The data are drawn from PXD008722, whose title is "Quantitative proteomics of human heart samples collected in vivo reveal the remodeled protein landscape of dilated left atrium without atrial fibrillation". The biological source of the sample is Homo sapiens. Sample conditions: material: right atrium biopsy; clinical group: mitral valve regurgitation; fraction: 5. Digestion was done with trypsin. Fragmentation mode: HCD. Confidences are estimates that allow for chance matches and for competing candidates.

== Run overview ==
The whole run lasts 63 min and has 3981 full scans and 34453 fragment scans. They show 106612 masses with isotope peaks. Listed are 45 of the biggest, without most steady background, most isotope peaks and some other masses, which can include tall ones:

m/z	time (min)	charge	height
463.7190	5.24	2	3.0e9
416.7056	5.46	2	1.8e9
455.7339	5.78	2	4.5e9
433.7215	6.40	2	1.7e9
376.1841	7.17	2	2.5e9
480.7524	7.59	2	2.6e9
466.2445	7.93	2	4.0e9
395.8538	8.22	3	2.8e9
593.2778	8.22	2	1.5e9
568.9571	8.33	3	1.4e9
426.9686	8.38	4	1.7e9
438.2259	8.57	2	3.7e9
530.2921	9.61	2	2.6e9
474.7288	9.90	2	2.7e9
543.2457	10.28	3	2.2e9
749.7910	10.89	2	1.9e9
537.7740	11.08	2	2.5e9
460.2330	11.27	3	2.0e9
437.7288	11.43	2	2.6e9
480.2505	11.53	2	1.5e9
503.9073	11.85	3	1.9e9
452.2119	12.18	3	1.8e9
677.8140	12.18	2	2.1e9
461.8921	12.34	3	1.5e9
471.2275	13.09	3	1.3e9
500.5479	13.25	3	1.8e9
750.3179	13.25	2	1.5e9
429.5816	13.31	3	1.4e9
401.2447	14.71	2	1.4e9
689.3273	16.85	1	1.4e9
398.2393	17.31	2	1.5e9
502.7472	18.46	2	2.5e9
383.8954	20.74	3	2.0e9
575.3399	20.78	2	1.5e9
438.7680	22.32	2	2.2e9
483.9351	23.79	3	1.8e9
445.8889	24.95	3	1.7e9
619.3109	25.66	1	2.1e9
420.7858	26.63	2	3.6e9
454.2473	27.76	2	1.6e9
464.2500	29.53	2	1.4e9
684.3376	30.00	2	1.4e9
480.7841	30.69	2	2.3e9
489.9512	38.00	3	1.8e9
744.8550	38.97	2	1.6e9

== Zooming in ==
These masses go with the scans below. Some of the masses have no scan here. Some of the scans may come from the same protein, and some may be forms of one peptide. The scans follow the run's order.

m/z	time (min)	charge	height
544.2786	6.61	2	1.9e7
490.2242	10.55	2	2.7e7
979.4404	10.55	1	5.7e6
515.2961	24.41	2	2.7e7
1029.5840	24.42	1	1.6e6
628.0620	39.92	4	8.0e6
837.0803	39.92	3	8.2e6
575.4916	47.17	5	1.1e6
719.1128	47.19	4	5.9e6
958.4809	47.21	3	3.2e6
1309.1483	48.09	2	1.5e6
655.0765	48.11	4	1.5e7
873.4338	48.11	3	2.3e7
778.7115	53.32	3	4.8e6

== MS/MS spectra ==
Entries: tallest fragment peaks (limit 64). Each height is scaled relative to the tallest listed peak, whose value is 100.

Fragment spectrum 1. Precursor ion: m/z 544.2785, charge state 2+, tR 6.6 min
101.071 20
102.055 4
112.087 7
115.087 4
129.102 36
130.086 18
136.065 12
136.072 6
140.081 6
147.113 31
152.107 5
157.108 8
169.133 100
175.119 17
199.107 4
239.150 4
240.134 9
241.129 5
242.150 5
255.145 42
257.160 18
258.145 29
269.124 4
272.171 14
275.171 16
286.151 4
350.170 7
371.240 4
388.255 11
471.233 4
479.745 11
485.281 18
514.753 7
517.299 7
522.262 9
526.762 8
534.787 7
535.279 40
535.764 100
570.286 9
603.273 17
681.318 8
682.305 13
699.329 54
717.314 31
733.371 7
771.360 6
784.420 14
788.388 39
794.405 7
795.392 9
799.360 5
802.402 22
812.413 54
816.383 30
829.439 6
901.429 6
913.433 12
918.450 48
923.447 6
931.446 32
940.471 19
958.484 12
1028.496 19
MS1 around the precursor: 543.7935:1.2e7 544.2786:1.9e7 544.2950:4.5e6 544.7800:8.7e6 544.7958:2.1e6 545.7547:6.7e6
Assignment: RESTENVPR
Chance of being right: 0.99
Runners-up: n/a
Protein: Pro-neuropeptide Y (NPY, P01303)
Identified fragments:
101.071 20 n/a
102.055 4 immonium E
112.087 7 immonium R-NH3
115.087 4 n/a
129.102 36 n/a
130.086 18 n/a
136.065 12 n/a
136.072 6 n/a
140.081 6 n/a
147.113 31 n/a
152.107 5 n/a
157.108 8 y1-H2O
169.133 100 n/a
175.119 17 y1
199.107 4 n/a
239.150 4 n/a
240.134 9 n/a
241.129 5 n/a
242.150 5 n/a
255.145 42 y2-NH3
257.160 18 n/a
258.145 29 n/a
269.124 4 b2-NH3
272.171 14 y2
275.171 16 n/a
286.151 4 b2
350.170 7 n/a
371.240 4 y3
388.255 11 n/a
471.233 4 n/a
479.745 11 n/a
485.281 18 y4
514.753 7 n/a
517.299 7 n/a
522.262 9 n/a
526.762 8 n/a
534.787 7 n/a
535.279 40 n/a
535.764 100 precursor-NH3++
570.286 9 n/a
603.273 17 b5
681.318 8 n/a
682.305 13 n/a
699.329 54 n/a
717.314 31 b6
733.371 7 n/a
771.360 6 n/a
784.420 14 n/a
788.388 39 a7
794.405 7 n/a
795.392 9 n/a
799.360 5 b7-NH3
802.402 22 y7
812.413 54 n/a
816.383 30 b7
829.439 6 n/a
901.429 6 n/a
913.433 12 b8
918.450 48 n/a
923.447 6 n/a
931.446 32 y8
940.471 19 n/a
958.484 12 n/a
1028.496 19 n/a

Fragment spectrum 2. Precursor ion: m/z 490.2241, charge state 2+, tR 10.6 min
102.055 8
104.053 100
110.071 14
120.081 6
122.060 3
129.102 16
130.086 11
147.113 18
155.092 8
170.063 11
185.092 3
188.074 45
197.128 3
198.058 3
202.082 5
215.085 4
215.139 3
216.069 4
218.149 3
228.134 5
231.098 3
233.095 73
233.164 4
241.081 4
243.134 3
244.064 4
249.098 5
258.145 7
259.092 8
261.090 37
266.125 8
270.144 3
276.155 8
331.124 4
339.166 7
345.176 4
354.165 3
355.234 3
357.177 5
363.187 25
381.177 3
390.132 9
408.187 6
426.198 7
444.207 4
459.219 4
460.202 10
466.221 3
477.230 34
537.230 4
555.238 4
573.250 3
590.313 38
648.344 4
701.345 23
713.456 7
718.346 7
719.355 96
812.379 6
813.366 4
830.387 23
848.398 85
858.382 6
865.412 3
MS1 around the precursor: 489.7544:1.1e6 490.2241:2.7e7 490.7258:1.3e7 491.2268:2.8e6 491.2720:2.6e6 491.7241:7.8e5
Assignment: MEELNSEK
Chance of being right: 0.99
Runners-up: n/a
Protein: Glycogen debranching enzyme (AGL, P35573)
Identified fragments:
102.055 8 immonium E
104.053 100 immonium M
110.071 14 n/a
120.081 6 n/a
122.060 3 n/a
129.102 16 y1-H2O
130.086 11 y1-NH3
147.113 18 y1
155.092 8 n/a
170.063 11 n/a
185.092 3 n/a
188.074 45 n/a
197.128 3 n/a
198.058 3 n/a
202.082 5 int. NS
215.085 4 n/a
215.139 3 int. EL-CO
216.069 4 n/a
218.149 3 n/a
228.134 5 int. LN
231.098 3 int. EE-CO
233.095 73 a2
233.164 4 n/a
241.081 4 int. EE-H2O
243.134 3 int. EL
244.064 4 n/a
249.098 5 n/a
258.145 7 y2-H2O
259.092 8 int. EE
261.090 37 b2
266.125 8 n/a
270.144 3 n/a
276.155 8 y2
331.124 4 int. NSE
339.166 7 int. ELN-H2O
345.176 4 y3-H2O
354.165 3 n/a
355.234 3 n/a
357.177 5 int. ELN
363.187 25 y3
381.177 3 n/a
390.132 9 b3
408.187 6 n/a
426.198 7 n/a
444.207 4 int. ELNS
459.219 4 y4-H2O
460.202 10 y4-NH3
466.221 3 n/a
477.230 34 y4
537.230 4 n/a
555.238 4 n/a
573.250 3 n/a
590.313 38 y5
648.344 4 n/a
701.345 23 y6-H2O
713.456 7 n/a
718.346 7 n/a
719.355 96 y6
812.379 6 n/a
813.366 4 n/a
830.387 23 y7-H2O
848.398 85 y7
858.382 6 n/a
865.412 3 n/a

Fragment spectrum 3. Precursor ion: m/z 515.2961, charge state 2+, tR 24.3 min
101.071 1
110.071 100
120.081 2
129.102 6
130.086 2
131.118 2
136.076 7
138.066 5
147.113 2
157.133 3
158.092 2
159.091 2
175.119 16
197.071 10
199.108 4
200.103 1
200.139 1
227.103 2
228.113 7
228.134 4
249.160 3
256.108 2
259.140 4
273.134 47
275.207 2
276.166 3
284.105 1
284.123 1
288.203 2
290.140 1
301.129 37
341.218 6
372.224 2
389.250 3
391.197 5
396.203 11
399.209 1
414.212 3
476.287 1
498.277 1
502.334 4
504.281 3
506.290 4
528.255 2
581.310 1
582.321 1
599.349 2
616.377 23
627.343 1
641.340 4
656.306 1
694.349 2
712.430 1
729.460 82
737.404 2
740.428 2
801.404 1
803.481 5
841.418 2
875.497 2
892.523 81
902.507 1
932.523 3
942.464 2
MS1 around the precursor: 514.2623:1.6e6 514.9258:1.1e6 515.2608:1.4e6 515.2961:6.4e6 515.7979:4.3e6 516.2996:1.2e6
Assignment: HYINLITR
Chance of being right: 0.99
Runners-up: n/a
Protein: Pro-neuropeptide Y (NPY, P01303)
Identified fragments:
101.071 1 n/a
110.071 100 immonium H
120.081 2 n/a
129.102 6 n/a
130.086 2 n/a
131.118 2 n/a
136.076 7 immonium Y
138.066 5 n/a
147.113 2 n/a
157.133 3 n/a
158.092 2 y1-NH3
159.091 2 n/a
175.119 16 y1
197.071 10 n/a
199.108 4 n/a
200.103 1 n/a
200.139 1 int. IN-CO
227.103 2 n/a
228.113 7 n/a
228.134 4 int. IN
249.160 3 n/a
256.108 2 n/a
259.140 4 y2-NH3
273.134 47 a2
275.207 2 n/a
276.166 3 y2
284.105 1 n/a
284.123 1 n/a
288.203 2 n/a
290.140 1 n/a
301.129 37 b2
341.218 6 int. INL
372.224 2 y3-NH3
389.250 3 y3
391.197 5 int. YIN
396.203 11 b3-H2O
399.209 1 n/a
414.212 3 b3
476.287 1 n/a
498.277 1 n/a
502.334 4 y4
504.281 3 int. YINL
506.290 4 precursor-H2O++
528.255 2 b4
581.310 1 n/a
582.321 1 n/a
599.349 2 y5-NH3
616.377 23 y5
627.343 1 n/a
641.340 4 b5
656.306 1 n/a
694.349 2 n/a
712.430 1 y6-NH3
729.460 82 y6
737.404 2 b6-NH3
740.428 2 n/a
801.404 1 n/a
803.481 5 n/a
841.418 2 n/a
875.497 2 y7-NH3
892.523 81 y7
902.507 1 n/a
932.523 3 n/a
942.464 2 n/a

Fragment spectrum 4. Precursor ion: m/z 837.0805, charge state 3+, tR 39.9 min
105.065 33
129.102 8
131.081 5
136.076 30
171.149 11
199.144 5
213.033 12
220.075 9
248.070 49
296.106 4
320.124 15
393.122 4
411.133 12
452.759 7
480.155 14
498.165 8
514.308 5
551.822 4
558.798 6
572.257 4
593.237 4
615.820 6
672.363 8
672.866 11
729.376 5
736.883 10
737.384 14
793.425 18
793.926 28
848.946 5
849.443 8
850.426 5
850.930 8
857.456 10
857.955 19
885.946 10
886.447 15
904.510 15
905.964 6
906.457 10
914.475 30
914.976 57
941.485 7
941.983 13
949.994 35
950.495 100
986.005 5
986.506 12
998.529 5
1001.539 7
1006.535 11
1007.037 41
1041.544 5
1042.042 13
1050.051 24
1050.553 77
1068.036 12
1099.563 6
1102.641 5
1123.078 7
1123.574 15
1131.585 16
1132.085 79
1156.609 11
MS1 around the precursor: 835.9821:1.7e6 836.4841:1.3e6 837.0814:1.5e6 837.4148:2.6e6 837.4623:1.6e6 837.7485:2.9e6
Assignment: SC(cam)YSLANQLELNPDFSRPNRK
Chance of being right: 0.99
Runners-up: n/a
Protein: Glycogen debranching enzyme (AGL, P35573)
Identified fragments:
105.065 33 n/a
129.102 8 y1-H2O
131.081 5 n/a
136.076 30 immonium Y
171.149 11 n/a
199.144 5 n/a
213.033 12 n/a
220.075 9 a2
248.070 49 b2
296.106 4 n/a
320.124 15 n/a
393.122 4 b3-H2O
411.133 12 b3
452.759 7 y7++
480.155 14 b4-H2O
498.165 8 b4
514.308 5 y4
551.822 4 n/a
558.798 6 y9++
572.257 4 n/a
593.237 4 b5-H2O
615.820 6 y10++
672.363 8 y11++
672.866 11 y11++ M+1
729.376 5 n/a
736.883 10 y12++
737.384 14 y12++ M+1
793.425 18 y13++
793.926 28 y13++ M+1
848.946 5 y14-NH3++
849.443 8 y14-NH3++ M+1
850.426 5 n/a
850.930 8 n/a
857.456 10 y14++
857.955 19 y14++ M+1
885.946 10 n/a
886.447 15 n/a
904.510 15 y7
905.964 6 y15-NH3++
906.457 10 n/a
914.475 30 y15++
914.976 57 y15++ M+1
941.485 7 y16-NH3++
941.983 13 y16-NH3++ M+1
949.994 35 y16++
950.495 100 n/a
986.005 5 n/a
986.506 12 n/a
998.529 5 n/a
1001.539 7 n/a
1006.535 11 y17++
1007.037 41 n/a
1041.544 5 y18-NH3++
1042.042 13 y18-NH3++ M+1
1050.051 24 y18++
1050.553 77 n/a
1068.036 12 n/a
1099.563 6 y9-NH3
1102.641 5 n/a
1123.078 7 y19-NH3++
1123.574 15 y19-NH3++ M+1
1131.585 16 y19++
1132.085 79 n/a
1156.609 11 n/a

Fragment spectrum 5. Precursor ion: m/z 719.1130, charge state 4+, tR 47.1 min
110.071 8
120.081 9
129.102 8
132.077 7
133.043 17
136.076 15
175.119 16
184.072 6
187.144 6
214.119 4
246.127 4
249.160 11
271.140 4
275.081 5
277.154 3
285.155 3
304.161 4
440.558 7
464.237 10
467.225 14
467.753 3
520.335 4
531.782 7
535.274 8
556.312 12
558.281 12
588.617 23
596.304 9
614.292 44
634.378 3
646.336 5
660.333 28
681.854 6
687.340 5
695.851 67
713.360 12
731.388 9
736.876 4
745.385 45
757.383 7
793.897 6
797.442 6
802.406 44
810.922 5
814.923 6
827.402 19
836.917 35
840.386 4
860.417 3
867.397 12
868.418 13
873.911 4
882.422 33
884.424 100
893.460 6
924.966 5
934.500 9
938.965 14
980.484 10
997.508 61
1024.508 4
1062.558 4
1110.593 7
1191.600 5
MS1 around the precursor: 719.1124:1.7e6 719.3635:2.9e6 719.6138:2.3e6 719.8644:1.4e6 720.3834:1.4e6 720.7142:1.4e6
Assignment: HRLINYHQEQAVNC(cam)LLGNVFYER
Chance of being right: 0.99
Runners-up: n/a
Protein: Glycogen debranching enzyme (AGL, P35573)
Identified fragments:
110.071 8 immonium H
120.081 9 immonium F
129.102 8 n/a
132.077 7 n/a
133.043 17 immonium C(cam)
136.076 15 immonium Y
175.119 16 y1
184.072 6 n/a
187.144 6 n/a
214.119 4 int. VN
246.127 4 n/a
249.160 11 n/a
271.140 4 int. GNV
275.081 5 int. NC(cam)
277.154 3 n/a
285.155 3 int. AVN
304.161 4 y2
440.558 7 b10+++
464.237 10 b11+++
467.225 14 y3
467.753 3 b7++
520.335 4 b4
531.782 7 b8++
535.274 8 b13+++
556.312 12 n/a
558.281 12 n/a
588.617 23 b14+++
596.304 9 b9++
614.292 44 y4
634.378 3 b5
646.336 5 n/a
660.333 28 b10++
681.854 6 n/a
687.340 5 b11-NH3++
695.851 67 b11++
713.360 12 y5
731.388 9 n/a
736.876 4 b12-NH3++
745.385 45 b12++
757.383 7 n/a
793.897 6 b13-NH3++
797.442 6 b6
802.406 44 b13++
810.922 5 n/a
814.923 6 n/a
827.402 19 y6
836.917 35 n/a
840.386 4 n/a
860.417 3 n/a
867.397 12 y7-NH3
868.418 13 n/a
873.911 4 b14-NH3++
882.422 33 b14++
884.424 100 y7
893.460 6 n/a
924.966 5 n/a
934.500 9 b7
938.965 14 b15++
980.484 10 y8-NH3
997.508 61 y8
1024.508 4 n/a
1062.558 4 b8
1110.593 7 y9
1191.600 5 b9

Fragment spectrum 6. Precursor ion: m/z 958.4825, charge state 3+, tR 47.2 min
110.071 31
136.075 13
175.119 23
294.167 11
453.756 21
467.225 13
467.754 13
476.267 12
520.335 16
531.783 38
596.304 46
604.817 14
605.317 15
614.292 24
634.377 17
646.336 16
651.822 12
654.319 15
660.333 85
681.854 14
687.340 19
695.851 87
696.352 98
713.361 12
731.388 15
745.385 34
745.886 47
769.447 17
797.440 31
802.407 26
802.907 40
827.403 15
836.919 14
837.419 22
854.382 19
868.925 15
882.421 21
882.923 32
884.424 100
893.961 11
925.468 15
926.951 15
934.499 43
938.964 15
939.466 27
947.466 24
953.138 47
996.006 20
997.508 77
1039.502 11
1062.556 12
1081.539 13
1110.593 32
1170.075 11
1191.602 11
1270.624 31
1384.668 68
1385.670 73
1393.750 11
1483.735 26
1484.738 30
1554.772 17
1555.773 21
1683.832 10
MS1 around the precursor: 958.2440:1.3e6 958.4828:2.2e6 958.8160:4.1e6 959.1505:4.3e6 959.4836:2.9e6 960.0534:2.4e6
The same neutral mass as scan 5, in a different charge state and at about the same time. Shared peaks include scan 5's y1, y3, y4, y5, y6, y7, y8 and y9.
Assignment: HRLINYHQEQAVNC(cam)LLGNVFYER
Chance of being right: 0.99
Runners-up: n/a
Protein: Glycogen debranching enzyme (AGL, P35573)
Identified fragments:
110.071 31 immonium H
136.075 13 immonium Y
175.119 23 y1
294.167 11 b2
453.756 21 n/a
467.225 13 y3
467.754 13 b7++
476.267 12 n/a
520.335 16 b4
531.783 38 b8++
596.304 46 b9++
604.817 14 n/a
605.317 15 n/a
614.292 24 y4
634.377 17 b5
646.336 16 n/a
651.822 12 b10-NH3++
654.319 15 n/a
660.333 85 b10++
681.854 14 n/a
687.340 19 b11-NH3++
695.851 87 b11++
696.352 98 b11++ M+1
713.361 12 y5
731.388 15 n/a
745.385 34 b12++
745.886 47 b12++ M+1
769.447 17 a6
797.440 31 b6
802.407 26 b13++
802.907 40 b13++ M+1
827.403 15 y6
836.919 14 n/a
837.419 22 n/a
854.382 19 n/a
868.925 15 n/a
882.421 21 b14++
882.923 32 b14++ M+1
884.424 100 y7
893.961 11 n/a
925.468 15 n/a
926.951 15 n/a
934.499 43 b7
938.964 15 b15++
939.466 27 b15++ M+1
947.466 24 n/a
953.138 47 n/a
996.006 20 n/a
997.508 77 y8
1039.502 11 n/a
1062.556 12 b8
1081.539 13 n/a
1110.593 32 y9
1170.075 11 n/a
1191.602 11 b9
1270.624 31 y10
1384.668 68 y11
1385.670 73 y11 M+1
1393.750 11 n/a
1483.735 26 y12
1484.738 30 y12 M+1
1554.772 17 y13
1555.773 21 y13 M+1
1683.832 10 n/a

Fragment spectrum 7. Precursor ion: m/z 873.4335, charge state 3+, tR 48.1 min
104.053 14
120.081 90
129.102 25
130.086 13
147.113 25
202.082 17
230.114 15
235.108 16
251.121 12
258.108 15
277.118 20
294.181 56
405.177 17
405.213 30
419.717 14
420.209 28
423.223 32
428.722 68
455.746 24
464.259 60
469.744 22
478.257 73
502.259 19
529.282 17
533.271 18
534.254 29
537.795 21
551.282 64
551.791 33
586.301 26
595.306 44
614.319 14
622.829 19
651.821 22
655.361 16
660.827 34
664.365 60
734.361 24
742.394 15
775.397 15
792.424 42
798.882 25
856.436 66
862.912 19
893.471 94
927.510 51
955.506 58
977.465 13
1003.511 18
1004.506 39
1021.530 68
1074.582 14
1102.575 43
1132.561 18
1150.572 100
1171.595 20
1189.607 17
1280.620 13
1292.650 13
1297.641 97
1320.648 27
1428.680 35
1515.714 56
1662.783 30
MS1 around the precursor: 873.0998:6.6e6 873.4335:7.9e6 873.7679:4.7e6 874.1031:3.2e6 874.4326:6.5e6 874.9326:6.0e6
Assignment: KRAGGANSNVFSMFEQTQIQEFK as its M+1 isotope
Chance of being right: 0.99
Runners-up: n/a
Protein: Myosin regulatory light chain 2, ventricular/cardiac muscle isoform (MYL2, P10916)
Identified fragments:
104.053 14 immonium M
120.081 90 immonium F
129.102 25 y1-H2O
130.086 13 y1-NH3
147.113 25 y1
202.082 17 int. NS
230.114 15 int. QT
235.108 16 int. FS
251.121 12 n/a
258.108 15 int. EQ
277.118 20 int. FE
294.181 56 y2
405.177 17 int. FEQ
405.213 30 y3-H2O
419.717 14 b9-H2O++
420.209 28 b9-NH3++
423.223 32 y3
428.722 68 b9++
455.746 24 n/a
464.259 60 n/a
469.744 22 b10-NH3++
478.257 73 b10++
502.259 19 y8-H2O++
529.282 17 n/a
533.271 18 y4-H2O
534.254 29 y4-NH3
537.795 21 n/a
551.282 64 y4
551.791 33 b11++
586.301 26 b12-H2O++
595.306 44 b12++
614.319 14 n/a
622.829 19 n/a
651.821 22 b13-H2O++
655.361 16 b7
660.827 34 b13++
664.365 60 y5
734.361 24 b14++
742.394 15 b8
775.397 15 y6-NH3
792.424 42 y6
798.882 25 b15++
856.436 66 b9
862.912 19 b16++
893.471 94 y7
927.510 51 a10
955.506 58 b10
977.465 13 b18++
1003.511 18 y8-H2O
1004.506 39 y8-NH3
1021.530 68 y8
1074.582 14 a11
1102.575 43 b11
1132.561 18 y9-H2O
1150.572 100 y9
1171.595 20 b12-H2O
1189.607 17 b12
1280.620 13 y10-NH3
1292.650 13 a13
1297.641 97 y10
1320.648 27 b13
1428.680 35 y11
1515.714 56 y12
1662.783 30 y13

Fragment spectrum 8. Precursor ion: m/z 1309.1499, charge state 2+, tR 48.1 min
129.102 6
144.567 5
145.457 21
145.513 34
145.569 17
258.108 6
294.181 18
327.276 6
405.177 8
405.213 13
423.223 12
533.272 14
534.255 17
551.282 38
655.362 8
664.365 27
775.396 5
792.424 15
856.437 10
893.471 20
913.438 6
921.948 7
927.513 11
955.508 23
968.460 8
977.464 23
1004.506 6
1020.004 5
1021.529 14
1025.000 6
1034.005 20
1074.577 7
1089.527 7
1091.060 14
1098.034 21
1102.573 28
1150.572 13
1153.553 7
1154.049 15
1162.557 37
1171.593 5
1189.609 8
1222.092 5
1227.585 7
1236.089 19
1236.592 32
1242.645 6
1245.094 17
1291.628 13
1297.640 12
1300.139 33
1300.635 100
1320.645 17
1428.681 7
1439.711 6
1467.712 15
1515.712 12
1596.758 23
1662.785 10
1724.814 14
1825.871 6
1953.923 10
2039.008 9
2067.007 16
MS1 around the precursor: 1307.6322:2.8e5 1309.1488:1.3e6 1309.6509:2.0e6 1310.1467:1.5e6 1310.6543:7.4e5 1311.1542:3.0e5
Assignment: KRAGGANSNVFSMFEQTQIQEFK
Chance of being right: 0.99
Runners-up: n/a
Protein: Myosin regulatory light chain 2, ventricular/cardiac muscle isoform (MYL2, P10916)
Identified fragments:
129.102 6 y1-H2O
144.567 5 n/a
145.457 21 n/a
145.513 34 n/a
145.569 17 n/a
258.108 6 int. EQ
294.181 18 y2
327.276 6 n/a
405.177 8 int. FEQ
405.213 13 y3-H2O
423.223 12 y3
533.272 14 y4-H2O
534.255 17 y4-NH3
551.282 38 y4
655.362 8 b7
664.365 27 y5
775.396 5 y6-NH3
792.424 15 y6
856.437 10 b9
893.471 20 y7
913.438 6 b17++
921.948 7 n/a
927.513 11 a10
955.508 23 b10
968.460 8 b18-H2O++
977.464 23 b18++
1004.506 6 y8-NH3
1020.004 5 n/a
1021.529 14 y8
1025.000 6 b19-H2O++
1034.005 20 b19++
1074.577 7 a11
1089.527 7 b20-NH3++
1091.060 14 n/a
1098.034 21 b20++
1102.573 28 b11
1150.572 13 y9
1153.553 7 b21-H2O++
1154.049 15 b21-NH3++
1162.557 37 b21++
1171.593 5 b12-H2O
1189.609 8 b12
1222.092 5 n/a
1227.585 7 b22-NH3++
1236.089 19 b22++
1236.592 32 y22-NH3++
1242.645 6 n/a
1245.094 17 y22++
1291.628 13 n/a
1297.640 12 y10
1300.139 33 precursor-H2O++
1300.635 100 precursor-NH3++
1320.645 17 b13
1428.681 7 y11
1439.711 6 a14
1467.712 15 b14
1515.712 12 y12
1596.758 23 b15
1662.785 10 y13
1724.814 14 b16
1825.871 6 b17
1953.923 10 b18
2039.008 9 a19
2067.007 16 b19

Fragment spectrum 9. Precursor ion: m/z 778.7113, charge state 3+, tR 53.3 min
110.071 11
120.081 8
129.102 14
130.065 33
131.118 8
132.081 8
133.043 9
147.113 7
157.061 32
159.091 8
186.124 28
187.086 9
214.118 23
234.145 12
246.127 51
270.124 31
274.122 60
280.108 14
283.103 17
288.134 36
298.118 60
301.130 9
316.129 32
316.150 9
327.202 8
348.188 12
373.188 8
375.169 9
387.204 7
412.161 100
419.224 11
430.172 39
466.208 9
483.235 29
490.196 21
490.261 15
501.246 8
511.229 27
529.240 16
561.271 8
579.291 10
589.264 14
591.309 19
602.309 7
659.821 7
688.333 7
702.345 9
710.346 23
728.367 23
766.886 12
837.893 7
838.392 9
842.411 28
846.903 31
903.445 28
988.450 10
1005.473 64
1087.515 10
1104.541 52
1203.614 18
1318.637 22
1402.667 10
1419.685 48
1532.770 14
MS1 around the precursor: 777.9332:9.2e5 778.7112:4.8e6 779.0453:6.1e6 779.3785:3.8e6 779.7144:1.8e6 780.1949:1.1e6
Assignment: EWNVIC(cam)ITDVVYNHTAANSK
Chance of being right: 0.99
Runners-up: n/a
Protein: Glycogen debranching enzyme (AGL, P35573)
Identified fragments:
110.071 11 immonium H
120.081 8 n/a
129.102 14 y1-H2O
130.065 33 n/a
131.118 8 n/a
132.081 8 n/a
133.043 9 immonium C(cam)
147.113 7 y1
157.061 32 n/a
159.091 8 immonium W
186.124 28 int. NV-CO
187.086 9 n/a
214.118 23 int. NV
234.145 12 y2
246.127 51 int. IC(cam)-CO
270.124 31 n/a
274.122 60 int. IC(cam)
280.108 14 n/a
283.103 17 n/a
288.134 36 a2
298.118 60 b2-H2O
301.130 9 int. WN
316.129 32 b2
316.150 9 int. TDV
327.202 8 int. NVI
348.188 12 y3
373.188 8 int. VIC(cam)
375.169 9 int. C(cam)IT
387.204 7 int. IC(cam)I
412.161 100 b3-H2O
419.224 11 y4
430.172 39 b3
466.208 9 n/a
483.235 29 n/a
490.196 21 int. C(cam)ITD
490.261 15 y5
501.246 8 a4
511.229 27 b4-H2O
529.240 16 b4
561.271 8 n/a
579.291 10 n/a
589.264 14 n/a
591.309 19 y6
602.309 7 y11++
659.821 7 y12++
688.333 7 n/a
702.345 9 n/a
710.346 23 y13++
728.367 23 y7
766.886 12 y14++
837.893 7 y15-H2O++
838.392 9 y15-NH3++
842.411 28 y8
846.903 31 y15++
903.445 28 y16++
988.450 10 y9-NH3
1005.473 64 y9
1087.515 10 y10-NH3
1104.541 52 y10
1203.614 18 y11
1318.637 22 y12
1402.667 10 y13-NH3
1419.685 48 y13
1532.770 14 y14

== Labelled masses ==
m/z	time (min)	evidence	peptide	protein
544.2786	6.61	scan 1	RESTENVPR	NPY
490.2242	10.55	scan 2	MEELNSEK	AGL
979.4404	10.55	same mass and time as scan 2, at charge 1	MEELNSEK	AGL
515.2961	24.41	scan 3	HYINLITR	NPY
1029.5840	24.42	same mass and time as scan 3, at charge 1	HYINLITR	NPY
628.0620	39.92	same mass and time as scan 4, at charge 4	SC(cam)YSLANQLELNPDFSRPNRK	AGL
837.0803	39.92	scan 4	SC(cam)YSLANQLELNPDFSRPNRK	AGL
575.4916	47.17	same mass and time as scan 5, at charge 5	HRLINYHQEQAVNC(cam)LLGNVFYER	AGL
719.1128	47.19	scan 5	HRLINYHQEQAVNC(cam)LLGNVFYER	AGL
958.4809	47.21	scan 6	HRLINYHQEQAVNC(cam)LLGNVFYER	AGL
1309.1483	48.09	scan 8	KRAGGANSNVFSMFEQTQIQEFK	MYL2
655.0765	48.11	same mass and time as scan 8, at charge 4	KRAGGANSNVFSMFEQTQIQEFK	MYL2
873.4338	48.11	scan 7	KRAGGANSNVFSMFEQTQIQEFK as its M+1 isotope	MYL2
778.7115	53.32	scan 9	EWNVIC(cam)ITDVVYNHTAANSK	AGL

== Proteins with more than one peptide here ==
- Scans 1 and 3: 2 peptides of Pro-neuropeptide Y (NPY, P01303). These scans cover residues 54-61 and 80-88 of its 97 residues.
- Scans 2, 4, 5, 6 and 9: 4 peptides of Glycogen debranching enzyme (AGL, P35573). These scans cover residues 171-191, 207-226 and 378-408 of its 1532 residues.